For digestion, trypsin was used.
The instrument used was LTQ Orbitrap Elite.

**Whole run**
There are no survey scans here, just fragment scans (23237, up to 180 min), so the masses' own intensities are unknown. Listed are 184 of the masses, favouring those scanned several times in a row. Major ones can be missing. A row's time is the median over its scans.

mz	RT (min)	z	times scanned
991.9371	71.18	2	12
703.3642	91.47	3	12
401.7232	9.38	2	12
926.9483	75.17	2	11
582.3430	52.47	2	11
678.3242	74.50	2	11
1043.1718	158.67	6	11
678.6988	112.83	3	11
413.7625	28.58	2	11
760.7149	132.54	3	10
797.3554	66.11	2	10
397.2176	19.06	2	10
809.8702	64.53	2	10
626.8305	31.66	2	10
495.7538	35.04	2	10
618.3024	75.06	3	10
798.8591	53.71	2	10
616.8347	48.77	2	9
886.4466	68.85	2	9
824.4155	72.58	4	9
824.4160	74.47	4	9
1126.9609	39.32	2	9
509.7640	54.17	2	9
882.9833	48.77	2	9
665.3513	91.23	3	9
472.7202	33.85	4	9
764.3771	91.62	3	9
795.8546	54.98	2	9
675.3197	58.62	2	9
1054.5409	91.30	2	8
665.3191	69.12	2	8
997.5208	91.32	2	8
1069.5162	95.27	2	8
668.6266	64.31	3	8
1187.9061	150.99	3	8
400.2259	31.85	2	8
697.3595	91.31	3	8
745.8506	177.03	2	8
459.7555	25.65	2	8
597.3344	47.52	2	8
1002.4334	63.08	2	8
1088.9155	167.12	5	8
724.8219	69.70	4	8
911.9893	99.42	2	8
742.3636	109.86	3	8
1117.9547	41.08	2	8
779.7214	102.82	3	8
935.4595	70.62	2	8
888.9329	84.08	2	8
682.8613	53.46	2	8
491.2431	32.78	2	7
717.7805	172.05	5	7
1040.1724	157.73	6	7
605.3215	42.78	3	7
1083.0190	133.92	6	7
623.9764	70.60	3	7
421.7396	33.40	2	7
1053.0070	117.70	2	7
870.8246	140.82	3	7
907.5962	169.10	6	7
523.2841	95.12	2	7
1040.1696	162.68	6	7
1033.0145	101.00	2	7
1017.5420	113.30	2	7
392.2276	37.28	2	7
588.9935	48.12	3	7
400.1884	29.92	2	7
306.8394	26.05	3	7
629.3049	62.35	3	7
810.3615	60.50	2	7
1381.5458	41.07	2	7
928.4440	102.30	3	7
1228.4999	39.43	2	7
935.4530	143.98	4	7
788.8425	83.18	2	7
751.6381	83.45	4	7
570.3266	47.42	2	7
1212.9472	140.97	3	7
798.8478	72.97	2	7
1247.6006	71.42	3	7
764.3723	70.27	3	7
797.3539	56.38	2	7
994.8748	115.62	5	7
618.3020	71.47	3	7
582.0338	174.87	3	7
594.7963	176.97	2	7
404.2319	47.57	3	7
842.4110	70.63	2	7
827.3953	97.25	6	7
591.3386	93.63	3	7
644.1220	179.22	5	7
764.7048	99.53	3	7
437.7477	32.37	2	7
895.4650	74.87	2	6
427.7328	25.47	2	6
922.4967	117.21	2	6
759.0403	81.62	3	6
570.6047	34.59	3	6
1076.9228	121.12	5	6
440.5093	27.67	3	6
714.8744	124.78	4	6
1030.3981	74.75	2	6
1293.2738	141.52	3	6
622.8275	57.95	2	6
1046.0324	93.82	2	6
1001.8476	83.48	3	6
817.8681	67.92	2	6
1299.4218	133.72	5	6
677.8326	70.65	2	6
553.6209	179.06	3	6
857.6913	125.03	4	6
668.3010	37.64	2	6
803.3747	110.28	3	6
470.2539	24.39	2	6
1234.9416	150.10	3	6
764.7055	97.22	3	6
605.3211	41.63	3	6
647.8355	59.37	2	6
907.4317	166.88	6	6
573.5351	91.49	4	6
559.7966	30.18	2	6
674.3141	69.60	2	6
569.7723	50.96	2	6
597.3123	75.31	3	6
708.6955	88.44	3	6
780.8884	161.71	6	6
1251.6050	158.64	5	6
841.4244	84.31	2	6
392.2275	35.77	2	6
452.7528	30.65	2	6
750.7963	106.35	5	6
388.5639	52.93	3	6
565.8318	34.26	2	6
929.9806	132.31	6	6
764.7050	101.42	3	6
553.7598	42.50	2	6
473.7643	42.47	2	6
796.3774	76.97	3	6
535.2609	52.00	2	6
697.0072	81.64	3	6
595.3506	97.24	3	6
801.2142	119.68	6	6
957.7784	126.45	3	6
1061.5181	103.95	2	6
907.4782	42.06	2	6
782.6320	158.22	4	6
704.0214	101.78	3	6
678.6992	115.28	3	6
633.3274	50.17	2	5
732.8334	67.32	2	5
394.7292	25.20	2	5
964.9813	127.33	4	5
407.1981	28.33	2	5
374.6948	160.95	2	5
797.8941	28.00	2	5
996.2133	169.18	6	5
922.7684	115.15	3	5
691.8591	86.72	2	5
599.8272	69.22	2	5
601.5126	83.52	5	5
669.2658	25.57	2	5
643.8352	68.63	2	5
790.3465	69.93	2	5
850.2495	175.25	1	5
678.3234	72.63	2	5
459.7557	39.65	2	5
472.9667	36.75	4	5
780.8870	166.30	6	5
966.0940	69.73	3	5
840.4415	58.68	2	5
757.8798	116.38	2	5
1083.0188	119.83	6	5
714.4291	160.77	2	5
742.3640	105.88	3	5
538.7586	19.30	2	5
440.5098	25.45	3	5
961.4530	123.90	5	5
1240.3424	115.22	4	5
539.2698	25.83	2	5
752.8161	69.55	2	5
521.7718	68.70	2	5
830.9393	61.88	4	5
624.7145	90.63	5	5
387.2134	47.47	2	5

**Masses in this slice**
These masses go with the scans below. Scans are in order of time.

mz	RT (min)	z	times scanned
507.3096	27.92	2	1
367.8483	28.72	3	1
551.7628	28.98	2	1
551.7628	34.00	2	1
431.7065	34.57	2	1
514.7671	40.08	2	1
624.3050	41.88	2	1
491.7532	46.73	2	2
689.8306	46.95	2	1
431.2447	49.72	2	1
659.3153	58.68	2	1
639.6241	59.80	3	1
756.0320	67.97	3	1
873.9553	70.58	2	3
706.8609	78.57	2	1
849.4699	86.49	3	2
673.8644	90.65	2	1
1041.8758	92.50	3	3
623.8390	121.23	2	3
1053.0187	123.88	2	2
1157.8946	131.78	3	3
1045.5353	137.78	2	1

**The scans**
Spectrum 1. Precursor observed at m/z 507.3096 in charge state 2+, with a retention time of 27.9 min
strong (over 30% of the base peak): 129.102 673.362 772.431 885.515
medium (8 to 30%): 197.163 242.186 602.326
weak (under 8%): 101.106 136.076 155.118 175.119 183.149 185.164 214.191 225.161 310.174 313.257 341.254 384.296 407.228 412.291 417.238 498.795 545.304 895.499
Peak labels: 175.119 [y1], 545.304 [y4], 602.326 [y5], 673.362 [y6], 772.431 [y7], 885.515 [y8], 242.186 [b2], 341.254 [b3], 412.291 [b4], 225.161 [b2-17], 101.106 [a1], 214.191 [a2], 313.257 [a3], 384.296 [a4], 498.795 [precursor-17^2+]
Candidates:
  KIVAGQIER (99%)

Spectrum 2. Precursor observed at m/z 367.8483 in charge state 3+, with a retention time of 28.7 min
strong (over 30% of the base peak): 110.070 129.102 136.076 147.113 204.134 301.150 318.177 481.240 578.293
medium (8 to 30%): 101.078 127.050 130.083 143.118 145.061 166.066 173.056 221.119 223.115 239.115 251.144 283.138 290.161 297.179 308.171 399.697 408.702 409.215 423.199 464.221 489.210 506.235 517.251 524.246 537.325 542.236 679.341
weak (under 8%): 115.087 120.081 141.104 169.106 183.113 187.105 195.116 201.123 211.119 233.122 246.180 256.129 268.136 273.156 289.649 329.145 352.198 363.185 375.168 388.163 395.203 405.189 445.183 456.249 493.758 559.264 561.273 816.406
Peak labels: 147.113 [y1], 204.134 [y2], 318.177 [y3], 481.240 [y4], 578.293 [y5], 289.649 [y5^2+], 679.341 [y6], 816.406 [y7], 408.702 [y7^2+], 493.758 [y9^2+], 173.056 [b2], 423.199 [b4], 524.246 [b5], 129.102 [y1-18], 187.105 [y2-17], 301.150 [y3-17], 399.697 [y7-18^2+], 405.189 [b4-18], 506.235 [b5-18], 145.061 [a2], 395.203 [a4], 211.119 [internal HT-28], 239.115 [internal HT], 308.171 [internal GIH], 352.198 [internal IHT], 375.168 [internal PYN], 110.070 [imm(H)], 136.076 [imm(Y)]
Candidates:
  DGIHTPYNGK (99%)

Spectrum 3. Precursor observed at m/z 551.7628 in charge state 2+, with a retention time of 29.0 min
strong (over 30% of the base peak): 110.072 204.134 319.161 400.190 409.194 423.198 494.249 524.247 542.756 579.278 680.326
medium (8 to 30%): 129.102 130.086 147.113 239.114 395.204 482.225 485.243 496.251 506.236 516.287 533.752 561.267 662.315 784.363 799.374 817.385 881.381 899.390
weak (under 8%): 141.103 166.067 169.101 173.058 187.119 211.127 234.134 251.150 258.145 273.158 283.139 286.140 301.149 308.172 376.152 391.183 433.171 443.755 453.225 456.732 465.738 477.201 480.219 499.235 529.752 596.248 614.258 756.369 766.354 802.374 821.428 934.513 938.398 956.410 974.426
Against scan 2, this peptide measures about 0.99 Da heavier. Recurring here: that scan's b2, b4, b5, y1 and y2. Shifted by that mass: scan 2's y3 to 319.161, y4 to 482.225, y5 to 579.278, y6 to 680.326, y7 to 817.385.
Peak labels: 147.113 [y1], 204.134 [y2], 319.161 [y3], 482.225 [y4], 579.278 [y5], 680.326 [y6], 817.385 [y7], 409.194 [y7^2+], 465.738 [y8^2+], 494.249 [y9^2+], 173.058 [b2], 286.140 [b3], 423.198 [b4], 524.247 [b5], 784.363 [b7], 899.390 [b8], 956.410 [b9], 129.102 [y1-18], 130.086 [y1-17], 301.149 [y3-18], 662.315 [y6-18], 799.374 [y7-18], 400.190 [y7-18^2+], 456.732 [y8-18^2+], 485.243 [y9-18^2+], 506.236 [b5-18], 766.354 [b7-18], 881.381 [b8-18], 938.398 [b9-18], 258.145 [a3], 395.204 [a4], 496.251 [a5], 756.369 [a7], 542.756 [precursor-18^2+], 239.114 [internal HT], 251.150 [internal IH], 308.172 [internal GIH], 376.152 [internal PYN(+0.98)], 433.171 [internal PYN(+0.98)G], 477.201 [internal TPYN(+0.98)], 110.072 [imm(H)]
Candidates:
  DGIHTPYN(+0.98)GK (99%)

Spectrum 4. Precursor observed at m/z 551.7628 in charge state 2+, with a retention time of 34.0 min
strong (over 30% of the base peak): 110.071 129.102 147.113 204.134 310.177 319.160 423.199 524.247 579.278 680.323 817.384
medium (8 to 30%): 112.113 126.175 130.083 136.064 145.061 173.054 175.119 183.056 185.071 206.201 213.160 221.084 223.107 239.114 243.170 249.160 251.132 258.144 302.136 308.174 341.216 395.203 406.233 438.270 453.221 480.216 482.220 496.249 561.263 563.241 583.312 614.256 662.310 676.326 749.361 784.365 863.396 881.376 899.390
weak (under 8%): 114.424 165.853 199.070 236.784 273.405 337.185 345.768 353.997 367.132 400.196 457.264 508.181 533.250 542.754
Same precursor as scan 3, but 5 min later. Shared peaks include scan 3's b8, y1, y2, y3, y4, y5, y6 and y7.
Peak labels: 147.113 [y1], 204.134 [y2], 319.160 [y3], 482.220 [y4], 579.278 [y5], 680.323 [y6], 817.384 [y7], 173.054 [b2], 423.199 [b4], 524.247 [b5], 784.365 [b7], 899.390 [b8], 129.102 [y1-18], 302.136 [y3-17], 662.310 [y6-18], 881.376 [b8-18], 145.061 [a2], 258.144 [a3], 395.203 [a4], 496.249 [a5], 542.754 [precursor-18^2+], 239.114 [internal HT], 308.174 [internal GIH], 110.071 [imm(H)]
Candidates:
  DGIHTPYN(+0.98)GK (99%)

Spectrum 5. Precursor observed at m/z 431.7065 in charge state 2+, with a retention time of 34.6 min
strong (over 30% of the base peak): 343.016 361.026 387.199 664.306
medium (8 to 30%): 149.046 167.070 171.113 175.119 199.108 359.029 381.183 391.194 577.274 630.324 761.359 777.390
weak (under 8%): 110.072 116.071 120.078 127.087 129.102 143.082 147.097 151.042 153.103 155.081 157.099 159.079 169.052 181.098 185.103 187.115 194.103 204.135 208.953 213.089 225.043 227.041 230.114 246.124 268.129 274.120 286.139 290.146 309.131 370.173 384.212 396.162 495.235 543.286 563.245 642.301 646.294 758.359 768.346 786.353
Peak labels: 175.119 [y1], 290.146 [y2], 391.194 [y3], 577.274 [y4], 664.306 [y5], 761.359 [y6], 381.183 [y6^2+], 199.108 [b2], 286.139 [b3], 646.294 [y5-18], 181.098 [b2-18], 268.129 [b3-18], 171.113 [a2]
Candidates:
  TPSWTDR (99%)

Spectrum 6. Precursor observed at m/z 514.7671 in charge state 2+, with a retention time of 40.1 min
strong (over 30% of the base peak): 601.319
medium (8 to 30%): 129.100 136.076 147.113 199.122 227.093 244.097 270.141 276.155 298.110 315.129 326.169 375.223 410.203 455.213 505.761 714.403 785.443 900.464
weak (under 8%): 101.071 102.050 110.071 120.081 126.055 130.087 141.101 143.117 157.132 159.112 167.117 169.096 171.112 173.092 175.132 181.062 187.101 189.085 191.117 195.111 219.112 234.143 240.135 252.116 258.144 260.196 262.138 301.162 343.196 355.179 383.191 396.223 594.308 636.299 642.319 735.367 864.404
Peak labels: 147.113 [y1], 276.155 [y2], 375.223 [y3], 601.319 [y5], 301.162 [y5^2+], 714.403 [y6], 785.443 [y7], 900.464 [y8], 315.129 [b3], 130.087 [y1-17], 258.144 [y2-18], 410.203 [b4-18], 636.299 [b6-18], 735.367 [b7-18], 864.404 [b8-18], 101.071 [a1], 505.761 [precursor-18^2+], 326.169 [internal PEV], 455.213 [internal PEVE]
Candidates:
  QDALPEVEK (99%)

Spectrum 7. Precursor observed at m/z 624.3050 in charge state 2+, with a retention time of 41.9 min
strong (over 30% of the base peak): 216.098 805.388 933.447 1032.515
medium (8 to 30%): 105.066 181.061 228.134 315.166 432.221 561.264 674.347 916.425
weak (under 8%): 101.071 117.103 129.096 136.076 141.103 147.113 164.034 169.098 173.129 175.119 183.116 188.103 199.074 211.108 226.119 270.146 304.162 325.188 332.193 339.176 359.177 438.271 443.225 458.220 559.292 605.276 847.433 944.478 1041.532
Peak labels: 175.119 [y1], 304.162 [y2], 432.221 [y3], 561.264 [y4], 674.347 [y5], 805.388 [y6], 933.447 [y7], 1032.515 [y8], 216.098 [b2], 315.166 [b3], 443.225 [b4], 916.425 [y7-17], 458.220 [y7-18^2+], 199.074 [b2-17], 188.103 [a2], 228.134 [internal QV], 359.177 [internal VQM], 101.071 [imm(Q)]
Candidates:
  SQVQMLEQER (99%)

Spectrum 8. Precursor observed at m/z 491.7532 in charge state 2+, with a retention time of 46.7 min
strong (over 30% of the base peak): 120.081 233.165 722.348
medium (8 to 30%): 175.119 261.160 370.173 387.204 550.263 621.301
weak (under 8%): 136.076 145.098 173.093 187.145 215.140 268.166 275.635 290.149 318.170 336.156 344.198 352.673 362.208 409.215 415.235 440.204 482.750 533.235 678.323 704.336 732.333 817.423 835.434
Peak labels: 175.119 [y1], 290.149 [y2], 387.204 [y3], 550.263 [y4], 275.635 [y4^2+], 621.301 [y5], 722.348 [y6], 835.434 [y7], 261.160 [b2], 362.208 [b3], 370.173 [y3-17], 533.235 [y4-17], 704.336 [y6-18], 352.673 [y6-18^2+], 817.423 [y7-18], 409.215 [y7-18^2+], 344.198 [b3-18], 415.235 [b4-18], 233.165 [a2], 482.750 [precursor-18^2+], 145.098 [internal TA-28], 173.093 [internal TA], 187.145 [internal LT-28], 215.140 [internal LT], 336.156 [internal TAY], 120.081 [imm(F)], 136.076 [imm(Y)]
Candidates:
  FLTAYPDR (99%)

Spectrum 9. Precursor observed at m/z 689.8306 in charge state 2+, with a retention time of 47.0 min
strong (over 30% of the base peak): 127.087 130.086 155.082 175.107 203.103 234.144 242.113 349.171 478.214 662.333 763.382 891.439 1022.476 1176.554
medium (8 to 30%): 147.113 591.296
Peak labels: 147.113 [y1], 234.144 [y2], 349.171 [y3], 478.214 [y4], 591.296 [y5], 662.333 [y6], 763.382 [y7], 891.439 [y8], 1022.476 [y9], 1176.554 [y11], 203.103 [b2], 130.086 [y1-17], 242.113 [b3-18], 175.107 [a2], 127.087 [internal GP-28], 155.082 [internal GP]
Candidates:
  TTGPMQTALEDSK (99%)

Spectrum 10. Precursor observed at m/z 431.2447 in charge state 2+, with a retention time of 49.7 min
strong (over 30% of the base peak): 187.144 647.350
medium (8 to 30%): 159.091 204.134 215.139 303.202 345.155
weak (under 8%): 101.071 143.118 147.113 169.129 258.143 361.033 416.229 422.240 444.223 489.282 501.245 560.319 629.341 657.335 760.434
Peak labels: 147.113 [y1], 204.134 [y2], 303.202 [y3], 489.282 [y4], 560.319 [y5], 647.350 [y6], 760.434 [y7], 215.139 [b2], 629.341 [y6-18], 187.144 [a2], 422.240 [precursor-18^2+], 345.155 [internal SAW], 444.223 [internal SAWV], 159.091 [imm(W)]
Candidates:
  TLSAWVGK (99%)

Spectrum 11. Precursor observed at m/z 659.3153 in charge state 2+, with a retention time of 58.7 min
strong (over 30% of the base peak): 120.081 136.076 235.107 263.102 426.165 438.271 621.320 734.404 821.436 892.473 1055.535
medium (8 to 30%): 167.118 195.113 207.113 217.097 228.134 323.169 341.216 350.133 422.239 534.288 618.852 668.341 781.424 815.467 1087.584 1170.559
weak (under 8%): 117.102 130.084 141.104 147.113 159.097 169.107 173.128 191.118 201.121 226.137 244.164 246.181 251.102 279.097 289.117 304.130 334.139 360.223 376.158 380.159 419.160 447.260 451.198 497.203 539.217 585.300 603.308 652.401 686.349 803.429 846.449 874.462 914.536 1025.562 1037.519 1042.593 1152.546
Peak labels: 147.113 [y1], 246.181 [y2], 360.223 [y3], 447.260 [y4], 534.288 [y5], 621.320 [y6], 734.404 [y7], 821.436 [y8], 892.473 [y9], 1055.535 [y10], 1170.559 [y11], 263.102 [b2], 426.165 [b3], 497.203 [b4], 130.084 [y1-17], 603.308 [y6-18], 803.429 [y8-18], 874.462 [y9-18], 1037.519 [y10-18], 1152.546 [y11-18], 235.107 [a2], 173.128 [internal SL-28], 201.121 [internal SL], 251.102 [internal DY-28], 279.097 [internal DY], 350.133 [internal DYA], 120.081 [imm(F)], 136.076 [imm(Y)]
Candidates:
  FDYASLSSSNVK (90%)

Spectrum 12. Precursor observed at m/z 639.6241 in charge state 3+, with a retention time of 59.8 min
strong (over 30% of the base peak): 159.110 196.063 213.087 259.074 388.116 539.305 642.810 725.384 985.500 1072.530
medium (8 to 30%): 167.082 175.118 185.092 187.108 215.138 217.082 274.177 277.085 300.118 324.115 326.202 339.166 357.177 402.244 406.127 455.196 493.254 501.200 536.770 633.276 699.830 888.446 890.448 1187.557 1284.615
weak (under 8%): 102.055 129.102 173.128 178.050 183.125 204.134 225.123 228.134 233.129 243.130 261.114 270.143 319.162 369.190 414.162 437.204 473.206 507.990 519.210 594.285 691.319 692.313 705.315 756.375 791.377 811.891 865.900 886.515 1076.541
Peak labels: 175.118 [y1], 402.244 [y3], 539.305 [y4], 725.384 [y5], 888.446 [y6], 985.500 [y7], 493.254 [y7^2+], 1072.530 [y8], 536.770 [y8^2+], 1187.557 [y9], 594.285 [y9^2+], 1284.615 [y10], 642.810 [y10^2+], 699.830 [y11^2+], 756.375 [y12^2+], 277.085 [b2], 406.127 [b3], 519.210 [b4], 691.319 [y11-17^2+], 811.891 [y13-18^2+], 213.087 [b2-64], 259.074 [b2-18], 388.116 [b3-18], 501.200 [b4-18], 102.055 [a1], 167.082 [internal SP-18], 185.092 [internal SP], 228.134 [internal LN], 300.118 [internal PDS], 339.166 [internal ELN-18], 357.177 [internal ELN], 414.162 [internal NPDS]
Candidates:
  EM(+15.99)ELNPDSPYWHQVR (99%)

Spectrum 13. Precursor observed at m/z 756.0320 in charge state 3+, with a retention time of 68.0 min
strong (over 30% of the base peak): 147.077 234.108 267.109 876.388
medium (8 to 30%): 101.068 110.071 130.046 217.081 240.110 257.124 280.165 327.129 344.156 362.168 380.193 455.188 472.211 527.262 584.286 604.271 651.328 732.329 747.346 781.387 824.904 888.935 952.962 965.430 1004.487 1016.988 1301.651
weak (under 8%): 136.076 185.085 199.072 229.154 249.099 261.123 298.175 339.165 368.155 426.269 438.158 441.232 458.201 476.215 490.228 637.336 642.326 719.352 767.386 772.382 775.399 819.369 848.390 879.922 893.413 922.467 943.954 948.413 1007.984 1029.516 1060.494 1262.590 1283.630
Peak labels: 234.108 [y2], 362.168 [y3], 490.228 [y4], 965.430 [y8], 1262.590 [y11], 943.954 [y16^2+], 267.109 [b2], 380.193 [b3], 527.262 [b4], 584.286 [b5], 747.346 [b6], 876.388 [b7], 1004.487 [b8], 1301.651 [b11], 651.328 [b11^2+], 781.387 [b13^2+], 824.904 [b14^2+], 888.935 [b15^2+], 952.962 [b16^2+], 1016.988 [b17^2+], 217.081 [y2-17], 344.156 [y3-18], 472.211 [y4-18], 948.413 [y8-17], 1060.494 [y9-18], 249.099 [b2-18], 1283.630 [b11-18], 642.326 [b11-18^2+], 772.382 [b13-18^2+], 879.922 [b15-18^2+], 1007.984 [b17-18^2+], 719.352 [a6], 848.390 [a7], 257.124 [internal QQ], 261.123 [internal PY], 280.165 [internal PSL-18], 298.175 [internal PSL], 426.269 [internal KPSL], 476.215 [internal PYSQ], 604.271 [internal PYSQQ], 732.329 [internal PYSQQQ], 110.071 [imm(H)], 136.076 [imm(Y)]
Candidates:
  HEIFGYEKPSLPYSQQQQS (99%)

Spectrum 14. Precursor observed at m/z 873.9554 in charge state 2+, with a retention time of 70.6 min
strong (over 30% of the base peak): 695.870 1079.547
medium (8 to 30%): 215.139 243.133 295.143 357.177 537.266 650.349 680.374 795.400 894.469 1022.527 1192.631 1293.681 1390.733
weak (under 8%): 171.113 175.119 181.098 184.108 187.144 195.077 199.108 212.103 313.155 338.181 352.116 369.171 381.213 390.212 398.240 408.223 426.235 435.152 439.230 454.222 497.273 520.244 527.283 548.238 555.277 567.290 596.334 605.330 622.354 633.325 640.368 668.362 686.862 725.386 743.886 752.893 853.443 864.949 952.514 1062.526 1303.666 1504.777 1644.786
Peak labels: 175.119 [y1], 338.181 [y2], 439.230 [y3], 567.290 [y4], 680.374 [y5], 795.400 [y6], 894.469 [y7], 1022.527 [y8], 1079.547 [y9], 1192.631 [y10], 1293.681 [y11], 1390.733 [y12], 695.870 [y12^2+], 1504.777 [y13], 752.893 [y13^2+], 243.133 [b2], 357.177 [b3], 555.277 [b5], 668.362 [b6], 725.386 [b7], 853.443 [b8], 952.514 [b9], 1062.526 [y9-17], 686.862 [y12-18^2+], 743.886 [y13-18^2+], 537.266 [b5-18], 650.349 [b6-18], 215.139 [a2], 527.283 [a5], 640.368 [a6], 864.949 [precursor-18^2+], 171.113 [internal IG], 181.098 [internal PT-18], 184.108 [internal NP-28], 199.108 [internal PT], 212.103 [internal NP], 398.240 [internal IGQV], 426.235 [internal NPTI], 497.273 [internal PTIGQ]
Candidates:
  LENPTIGQVDLQTYR (99%)

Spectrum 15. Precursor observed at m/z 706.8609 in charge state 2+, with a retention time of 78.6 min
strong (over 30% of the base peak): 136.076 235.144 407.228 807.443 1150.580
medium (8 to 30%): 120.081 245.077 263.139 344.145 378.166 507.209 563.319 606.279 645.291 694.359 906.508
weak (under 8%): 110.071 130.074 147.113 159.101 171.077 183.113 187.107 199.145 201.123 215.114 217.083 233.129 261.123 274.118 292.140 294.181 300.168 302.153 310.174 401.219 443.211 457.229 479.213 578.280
Peak labels: 147.113 [y1], 310.174 [y2], 407.228 [y3], 563.319 [y5], 694.359 [y6], 807.443 [y7], 906.508 [y8], 1150.580 [y10], 263.139 [b2], 378.166 [b3], 507.209 [b4], 606.279 [b5], 235.144 [a2], 479.213 [a4], 578.280 [a5], 217.083 [internal DE-28], 233.129 [internal PY-28], 245.077 [internal DE], 261.123 [internal PY], 302.153 [internal IMG], 344.145 [internal VDE], 401.219 [internal VIMG], 443.211 [internal VDEV], 457.229 [internal DEVI], 136.076 [imm(Y)]
Candidates:
  YVDEVIMGVPYK (99%)

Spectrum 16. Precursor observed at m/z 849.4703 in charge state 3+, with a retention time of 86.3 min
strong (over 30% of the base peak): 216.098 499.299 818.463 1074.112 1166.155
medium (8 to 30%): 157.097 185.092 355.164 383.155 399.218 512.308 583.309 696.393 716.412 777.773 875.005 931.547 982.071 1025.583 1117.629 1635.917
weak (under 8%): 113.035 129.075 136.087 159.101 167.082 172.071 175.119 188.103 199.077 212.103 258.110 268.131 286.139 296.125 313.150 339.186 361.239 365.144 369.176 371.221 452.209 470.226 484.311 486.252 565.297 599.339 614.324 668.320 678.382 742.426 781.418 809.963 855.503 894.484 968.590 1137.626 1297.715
Peak labels: 175.119 [y1], 499.299 [y4], 614.324 [y5], 742.426 [y6], 855.503 [y7], 968.590 [y8], 1297.715 [y11], 1635.917 [y14], 818.463 [y14^2+], 875.005 [y15^2+], 931.547 [y16^2+], 982.071 [y17^2+], 1025.583 [y18^2+], 1074.112 [y19^2+], 1117.629 [y20^2+], 1166.155 [y21^2+], 777.773 [y21^3+], 216.098 [b2], 313.150 [b3], 296.125 [b3-17], 383.155 [b4-17], 188.103 [a2], 157.097 [internal PS-28], 167.082 [internal PS-18], 185.092 [internal PS], 212.103 [internal NP], 268.131 [internal PST-18], 286.139 [internal PST], 369.176 [internal PSPS], 470.226 [internal PSPST], 512.308 [internal PSTLI], 583.309 [internal PSPSTL]
Candidates:
  TNPSPSTLIPLQSNQIIKDPVQR (99%)

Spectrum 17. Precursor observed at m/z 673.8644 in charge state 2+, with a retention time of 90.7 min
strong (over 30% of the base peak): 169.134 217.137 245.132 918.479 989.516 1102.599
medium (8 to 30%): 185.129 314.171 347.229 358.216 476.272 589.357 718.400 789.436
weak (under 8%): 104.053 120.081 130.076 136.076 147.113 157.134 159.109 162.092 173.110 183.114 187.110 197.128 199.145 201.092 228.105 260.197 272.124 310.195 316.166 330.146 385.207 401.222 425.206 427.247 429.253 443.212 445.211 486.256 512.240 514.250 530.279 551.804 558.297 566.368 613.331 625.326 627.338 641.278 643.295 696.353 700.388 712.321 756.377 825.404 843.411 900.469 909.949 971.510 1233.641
Peak labels: 147.113 [y1], 260.197 [y2], 347.229 [y3], 476.272 [y4], 589.357 [y5], 718.400 [y6], 789.436 [y7], 918.479 [y8], 989.516 [y9], 1102.599 [y10], 551.804 [y10^2+], 1233.641 [y11], 245.132 [b2], 358.216 [b3], 429.253 [b4], 558.297 [b5], 700.388 [y6-18], 900.469 [y8-18], 971.510 [y9-18], 486.256 [y9-18^2+], 217.137 [a2], 157.134 [internal LA-28], 185.129 [internal LA], 272.124 [internal AEA], 314.171 [internal LAE], 385.207 [internal LAEA], 443.212 [internal EAEL], 445.211 [internal MLAE], 104.053 [imm(M)]
Candidates:
  LMLAEAELESIK (99%)

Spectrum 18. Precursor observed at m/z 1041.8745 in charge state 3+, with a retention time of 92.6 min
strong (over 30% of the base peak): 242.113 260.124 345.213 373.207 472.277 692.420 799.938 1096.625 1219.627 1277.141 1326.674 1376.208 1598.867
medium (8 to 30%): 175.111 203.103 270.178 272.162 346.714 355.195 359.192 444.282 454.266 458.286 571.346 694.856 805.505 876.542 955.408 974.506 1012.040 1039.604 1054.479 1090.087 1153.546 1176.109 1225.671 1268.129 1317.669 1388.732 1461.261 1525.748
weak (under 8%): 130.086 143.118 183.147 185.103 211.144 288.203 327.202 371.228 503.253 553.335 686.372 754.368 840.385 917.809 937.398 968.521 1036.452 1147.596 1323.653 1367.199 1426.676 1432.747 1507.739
Peak labels: 288.203 [y2], 692.420 [y6], 346.714 [y6^2+], 805.505 [y7], 876.542 [y8], 1039.604 [y9], 1096.625 [y10], 1225.671 [y11], 1388.732 [y12], 1598.867 [y14], 799.938 [y14^2+], 968.521 [y17^2+], 1012.040 [y18^2+], 1090.087 [y20^2+], 1147.596 [y21^2+], 1176.109 [y22^2+], 1219.627 [y23^2+], 1277.141 [y24^2+], 1326.674 [y25^2+], 1376.208 [y26^2+], 1432.747 [y27^2+], 1461.261 [y28^2+], 974.506 [y28^3+], 203.103 [b2], 260.124 [b3], 373.207 [b4], 472.277 [b5], 571.346 [b6], 686.372 [b7], 1426.676 [b15], 1525.748 [b16], 1268.129 [y24-18^2+], 1317.669 [y25-18^2+], 1367.199 [y26-18^2+], 242.113 [b3-18], 355.195 [b4-18], 454.266 [b5-18], 553.335 [b6-18], 1507.739 [b16-18], 754.368 [b16-18^2+], 345.213 [a4], 444.282 [a5], 211.144 [internal PI], 272.162 [internal TGI], 371.228 [internal TGIV], 503.253 [internal PIYE]
Candidates:
  TTGIVVDSGDGVSHTVPIYEGYALPHAVLR (99%)

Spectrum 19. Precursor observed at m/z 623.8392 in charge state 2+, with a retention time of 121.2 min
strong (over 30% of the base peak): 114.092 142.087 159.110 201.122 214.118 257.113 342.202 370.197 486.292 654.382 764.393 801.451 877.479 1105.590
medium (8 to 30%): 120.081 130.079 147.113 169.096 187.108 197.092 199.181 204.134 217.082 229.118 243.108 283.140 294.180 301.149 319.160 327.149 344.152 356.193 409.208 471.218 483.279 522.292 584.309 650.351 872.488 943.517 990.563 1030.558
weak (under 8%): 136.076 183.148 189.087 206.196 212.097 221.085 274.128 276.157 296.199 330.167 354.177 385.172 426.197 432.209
Peak labels: 147.113 [y1], 294.180 [y2], 409.208 [y3], 522.292 [y4], 650.351 [y5], 764.393 [y6], 877.479 [y7], 990.563 [y8], 1105.590 [y9], 142.087 [b1], 257.113 [b2], 370.197 [b3], 483.279 [b4], 114.092 [a1], 229.118 [a2], 342.202 [a3], 243.108 [internal NQ], 356.193 [internal INQ], 471.218 [internal NQID], 120.081 [imm(F)]
Candidates:
  (+42.01)-VDLINQIDFK (99%)

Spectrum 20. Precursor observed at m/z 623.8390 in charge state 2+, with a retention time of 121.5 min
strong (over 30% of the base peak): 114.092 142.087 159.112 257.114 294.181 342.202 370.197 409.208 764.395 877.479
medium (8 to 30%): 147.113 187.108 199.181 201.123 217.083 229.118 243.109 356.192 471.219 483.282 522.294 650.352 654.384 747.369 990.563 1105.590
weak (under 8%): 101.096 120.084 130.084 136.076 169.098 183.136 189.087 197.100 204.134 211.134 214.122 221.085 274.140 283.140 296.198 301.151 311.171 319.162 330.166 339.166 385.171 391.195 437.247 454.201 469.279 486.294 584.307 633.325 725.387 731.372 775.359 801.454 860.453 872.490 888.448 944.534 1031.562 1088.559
Same precursor as scan 19 and at about the same time. Recurring here: scan 19's y2, y3, y4, y5, y6, y7, y8 and y9.
Peak labels: 147.113 [y1], 294.181 [y2], 409.208 [y3], 522.294 [y4], 650.352 [y5], 764.395 [y6], 877.479 [y7], 990.563 [y8], 1105.590 [y9], 142.087 [b1], 257.114 [b2], 370.197 [b3], 483.282 [b4], 725.387 [b6], 391.195 [y3-18], 633.325 [y5-17], 747.369 [y6-17], 860.453 [y7-17], 1088.559 [y9-17], 114.092 [a1], 229.118 [a2], 342.202 [a3], 243.109 [internal NQ], 356.192 [internal INQ], 469.279 [internal LINQ], 471.219 [internal NQID]
Candidates:
  (+42.01)-VDLINQIDFK (99%)

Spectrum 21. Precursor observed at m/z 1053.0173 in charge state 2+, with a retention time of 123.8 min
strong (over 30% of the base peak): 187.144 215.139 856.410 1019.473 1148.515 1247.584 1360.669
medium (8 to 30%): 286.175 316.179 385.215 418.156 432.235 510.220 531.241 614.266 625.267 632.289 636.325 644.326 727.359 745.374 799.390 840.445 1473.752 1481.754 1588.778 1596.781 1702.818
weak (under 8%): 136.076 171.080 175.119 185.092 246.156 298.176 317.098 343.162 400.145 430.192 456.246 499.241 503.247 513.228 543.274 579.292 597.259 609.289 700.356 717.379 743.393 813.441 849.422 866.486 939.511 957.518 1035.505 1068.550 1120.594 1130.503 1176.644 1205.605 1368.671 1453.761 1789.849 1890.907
Peak labels: 175.119 [y1], 246.156 [y2], 432.235 [y3], 636.325 [y5], 799.390 [y6], 856.410 [y7], 1019.473 [y8], 1148.515 [y9], 1247.584 [y10], 1360.669 [y11], 1473.752 [y12], 1588.778 [y13], 1702.818 [y14], 1789.849 [y15], 1890.907 [y16], 215.139 [b2], 632.289 [b6], 745.374 [b7], 957.518 [b9], 1130.503 [y9-18], 298.176 [b3-18], 727.359 [b7-18], 840.445 [b8-18], 939.511 [b9-18], 1068.550 [b10-18], 187.144 [a2], 717.379 [a7], 343.162 [internal NDL], 418.156 [internal TSND], 430.192 [internal SNDL], 456.246 [internal NDLL], 136.076 [imm(Y)]
Candidates:
  TLTSNDLLVEYGYGFWAR (99%)

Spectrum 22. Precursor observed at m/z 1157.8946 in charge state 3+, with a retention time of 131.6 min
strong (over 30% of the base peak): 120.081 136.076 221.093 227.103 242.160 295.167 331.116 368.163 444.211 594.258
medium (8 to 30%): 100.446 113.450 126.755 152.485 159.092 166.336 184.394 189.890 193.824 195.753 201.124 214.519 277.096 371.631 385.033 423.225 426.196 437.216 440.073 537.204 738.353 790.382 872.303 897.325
Peak labels: no ion series assigned
Candidates: no reliable match

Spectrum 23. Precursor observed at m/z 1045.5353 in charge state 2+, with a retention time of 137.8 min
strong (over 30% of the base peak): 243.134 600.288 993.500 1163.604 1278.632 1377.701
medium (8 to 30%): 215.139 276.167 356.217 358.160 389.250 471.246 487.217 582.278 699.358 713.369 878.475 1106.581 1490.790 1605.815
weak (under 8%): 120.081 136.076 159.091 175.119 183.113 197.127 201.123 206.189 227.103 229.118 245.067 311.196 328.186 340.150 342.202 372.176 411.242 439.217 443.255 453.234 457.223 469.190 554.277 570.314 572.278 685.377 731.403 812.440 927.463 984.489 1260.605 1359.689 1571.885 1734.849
Peak labels: 175.119 [y1], 276.167 [y2], 389.250 [y3], 731.403 [y6], 878.475 [y7], 993.500 [y8], 1106.581 [y9], 1163.604 [y10], 1278.632 [y11], 1377.701 [y12], 1490.790 [y13], 1605.815 [y14], 1734.849 [y15], 243.134 [b2], 356.217 [b3], 600.288 [b5], 713.369 [b6], 812.440 [b7], 927.463 [b8], 984.489 [b9], 582.278 [b5-18], 215.139 [a2], 685.377 [a6], 201.123 [internal DL-28], 229.118 [internal DL], 328.186 [internal DLV], 340.150 [internal IED-18], 342.202 [internal EVL], 358.160 [internal IED], 372.176 [internal EIE], 471.246 [internal IEDL], 120.081 [imm(F)]
Candidates:
  IEIEDLVDGLDFNEVLTR (99%)

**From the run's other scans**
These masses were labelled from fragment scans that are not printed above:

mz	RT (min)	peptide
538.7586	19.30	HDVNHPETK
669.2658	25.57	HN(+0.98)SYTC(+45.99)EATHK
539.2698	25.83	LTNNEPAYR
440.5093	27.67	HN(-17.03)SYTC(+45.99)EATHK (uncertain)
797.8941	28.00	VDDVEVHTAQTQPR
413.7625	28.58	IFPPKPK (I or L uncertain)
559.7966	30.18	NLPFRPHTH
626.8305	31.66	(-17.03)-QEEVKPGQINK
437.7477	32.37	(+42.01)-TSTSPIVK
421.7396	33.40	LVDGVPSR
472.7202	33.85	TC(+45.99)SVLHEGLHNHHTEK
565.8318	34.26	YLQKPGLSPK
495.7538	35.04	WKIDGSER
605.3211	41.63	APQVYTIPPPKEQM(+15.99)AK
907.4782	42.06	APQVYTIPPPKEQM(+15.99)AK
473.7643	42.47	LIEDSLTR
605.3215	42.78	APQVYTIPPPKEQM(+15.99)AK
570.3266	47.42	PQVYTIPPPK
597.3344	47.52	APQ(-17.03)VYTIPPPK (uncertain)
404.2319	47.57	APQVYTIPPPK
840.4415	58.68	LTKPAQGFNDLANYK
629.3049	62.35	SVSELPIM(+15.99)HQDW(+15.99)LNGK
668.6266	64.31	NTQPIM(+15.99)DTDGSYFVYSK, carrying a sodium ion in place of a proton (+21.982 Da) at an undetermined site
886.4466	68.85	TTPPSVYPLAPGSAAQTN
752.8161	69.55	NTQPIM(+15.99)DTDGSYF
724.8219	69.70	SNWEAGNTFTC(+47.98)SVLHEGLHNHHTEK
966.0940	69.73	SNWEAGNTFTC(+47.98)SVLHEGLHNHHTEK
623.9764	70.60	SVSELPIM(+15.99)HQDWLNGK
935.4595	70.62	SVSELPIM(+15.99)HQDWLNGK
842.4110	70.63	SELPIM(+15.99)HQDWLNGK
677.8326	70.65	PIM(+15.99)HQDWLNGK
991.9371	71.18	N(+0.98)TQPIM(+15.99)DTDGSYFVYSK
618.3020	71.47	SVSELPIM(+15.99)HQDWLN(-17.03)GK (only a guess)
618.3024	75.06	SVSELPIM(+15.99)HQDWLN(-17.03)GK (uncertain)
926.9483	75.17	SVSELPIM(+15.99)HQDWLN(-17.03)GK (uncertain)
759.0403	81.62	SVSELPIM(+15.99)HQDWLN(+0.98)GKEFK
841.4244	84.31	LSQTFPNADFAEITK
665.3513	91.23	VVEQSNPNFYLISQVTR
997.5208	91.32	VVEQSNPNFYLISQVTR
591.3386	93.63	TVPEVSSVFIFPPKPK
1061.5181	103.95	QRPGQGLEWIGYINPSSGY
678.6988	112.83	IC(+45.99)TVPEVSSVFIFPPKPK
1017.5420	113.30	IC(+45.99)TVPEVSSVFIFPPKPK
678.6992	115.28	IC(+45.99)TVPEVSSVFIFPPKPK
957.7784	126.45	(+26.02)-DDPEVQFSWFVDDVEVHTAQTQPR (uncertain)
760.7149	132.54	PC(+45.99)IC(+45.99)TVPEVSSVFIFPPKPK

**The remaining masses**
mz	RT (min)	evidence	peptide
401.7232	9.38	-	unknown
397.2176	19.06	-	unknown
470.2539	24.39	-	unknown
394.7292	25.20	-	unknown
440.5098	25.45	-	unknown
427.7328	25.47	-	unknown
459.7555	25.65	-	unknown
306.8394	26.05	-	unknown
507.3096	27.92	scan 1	KIVAGQIER
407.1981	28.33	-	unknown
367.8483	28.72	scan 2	DGIHTPYNGK
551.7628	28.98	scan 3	DGIHTPYN(+0.98)GK
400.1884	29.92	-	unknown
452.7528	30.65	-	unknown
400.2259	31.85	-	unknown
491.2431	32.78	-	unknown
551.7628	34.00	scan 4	DGIHTPYN(+0.98)GK
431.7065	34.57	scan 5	TPSWTDR
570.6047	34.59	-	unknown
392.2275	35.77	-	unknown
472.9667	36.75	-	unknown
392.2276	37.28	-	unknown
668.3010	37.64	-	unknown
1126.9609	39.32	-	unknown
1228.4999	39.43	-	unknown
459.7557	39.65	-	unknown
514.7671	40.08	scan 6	QDALPEVEK
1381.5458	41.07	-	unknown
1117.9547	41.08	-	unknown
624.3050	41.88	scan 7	SQVQMLEQER
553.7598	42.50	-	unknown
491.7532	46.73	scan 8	FLTAYPDR
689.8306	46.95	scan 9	TTGPMQTALEDSK
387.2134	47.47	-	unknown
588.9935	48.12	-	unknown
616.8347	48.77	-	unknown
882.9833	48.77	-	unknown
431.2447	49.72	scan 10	TLSAWVGK
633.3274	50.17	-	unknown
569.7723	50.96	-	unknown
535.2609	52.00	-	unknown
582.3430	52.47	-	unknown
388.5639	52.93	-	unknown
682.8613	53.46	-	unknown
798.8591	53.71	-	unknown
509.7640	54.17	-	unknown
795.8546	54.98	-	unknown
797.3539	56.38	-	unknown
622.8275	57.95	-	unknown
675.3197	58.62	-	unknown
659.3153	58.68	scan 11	FDYASLSSSNVK
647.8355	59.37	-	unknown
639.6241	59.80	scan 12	EM(+15.99)ELNPDSPYWHQVR
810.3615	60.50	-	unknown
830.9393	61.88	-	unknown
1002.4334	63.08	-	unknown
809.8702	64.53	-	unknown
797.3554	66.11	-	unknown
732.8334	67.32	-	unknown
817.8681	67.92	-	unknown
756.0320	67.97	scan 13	HEIFGYEKPSLPYSQQQQS
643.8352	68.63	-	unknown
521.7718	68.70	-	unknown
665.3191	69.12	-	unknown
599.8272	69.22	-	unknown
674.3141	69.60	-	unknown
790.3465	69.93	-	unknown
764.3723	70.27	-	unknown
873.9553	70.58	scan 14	LENPTIGQVDLQTYR
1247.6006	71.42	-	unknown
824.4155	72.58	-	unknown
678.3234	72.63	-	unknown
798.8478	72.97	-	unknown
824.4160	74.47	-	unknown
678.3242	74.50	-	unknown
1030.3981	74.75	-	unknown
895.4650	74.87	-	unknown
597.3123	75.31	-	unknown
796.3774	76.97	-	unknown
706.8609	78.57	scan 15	YVDEVIMGVPYK
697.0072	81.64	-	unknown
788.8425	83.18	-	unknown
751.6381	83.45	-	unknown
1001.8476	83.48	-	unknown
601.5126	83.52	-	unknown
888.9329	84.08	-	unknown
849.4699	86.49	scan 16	TNPSPSTLIPLQSNQIIKDPVQR
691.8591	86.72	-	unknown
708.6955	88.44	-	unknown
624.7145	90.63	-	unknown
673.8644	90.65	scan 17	LMLAEAELESIK
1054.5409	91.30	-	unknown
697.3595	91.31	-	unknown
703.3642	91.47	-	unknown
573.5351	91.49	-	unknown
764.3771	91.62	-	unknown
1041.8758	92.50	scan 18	TTGIVVDSGDGVSHTVPIYEGYALPHAVLR
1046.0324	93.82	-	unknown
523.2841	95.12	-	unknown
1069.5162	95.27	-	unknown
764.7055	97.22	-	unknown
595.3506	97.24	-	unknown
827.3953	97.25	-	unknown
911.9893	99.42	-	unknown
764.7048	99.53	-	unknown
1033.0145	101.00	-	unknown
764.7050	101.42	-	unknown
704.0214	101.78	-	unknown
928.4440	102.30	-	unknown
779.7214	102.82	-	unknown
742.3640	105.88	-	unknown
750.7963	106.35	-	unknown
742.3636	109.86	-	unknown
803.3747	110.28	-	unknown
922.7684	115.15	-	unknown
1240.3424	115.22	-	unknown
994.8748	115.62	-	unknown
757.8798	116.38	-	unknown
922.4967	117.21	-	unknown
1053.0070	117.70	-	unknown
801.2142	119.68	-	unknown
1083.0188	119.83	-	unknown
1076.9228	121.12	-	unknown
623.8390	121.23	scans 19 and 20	(+42.01)-VDLINQIDFK
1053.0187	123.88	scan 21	TLTSNDLLVEYGYGFWAR
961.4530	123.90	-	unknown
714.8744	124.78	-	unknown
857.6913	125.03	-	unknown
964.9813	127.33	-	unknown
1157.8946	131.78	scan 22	unknown
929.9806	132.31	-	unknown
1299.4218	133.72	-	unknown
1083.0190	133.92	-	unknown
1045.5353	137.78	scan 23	IEIEDLVDGLDFNEVLTR
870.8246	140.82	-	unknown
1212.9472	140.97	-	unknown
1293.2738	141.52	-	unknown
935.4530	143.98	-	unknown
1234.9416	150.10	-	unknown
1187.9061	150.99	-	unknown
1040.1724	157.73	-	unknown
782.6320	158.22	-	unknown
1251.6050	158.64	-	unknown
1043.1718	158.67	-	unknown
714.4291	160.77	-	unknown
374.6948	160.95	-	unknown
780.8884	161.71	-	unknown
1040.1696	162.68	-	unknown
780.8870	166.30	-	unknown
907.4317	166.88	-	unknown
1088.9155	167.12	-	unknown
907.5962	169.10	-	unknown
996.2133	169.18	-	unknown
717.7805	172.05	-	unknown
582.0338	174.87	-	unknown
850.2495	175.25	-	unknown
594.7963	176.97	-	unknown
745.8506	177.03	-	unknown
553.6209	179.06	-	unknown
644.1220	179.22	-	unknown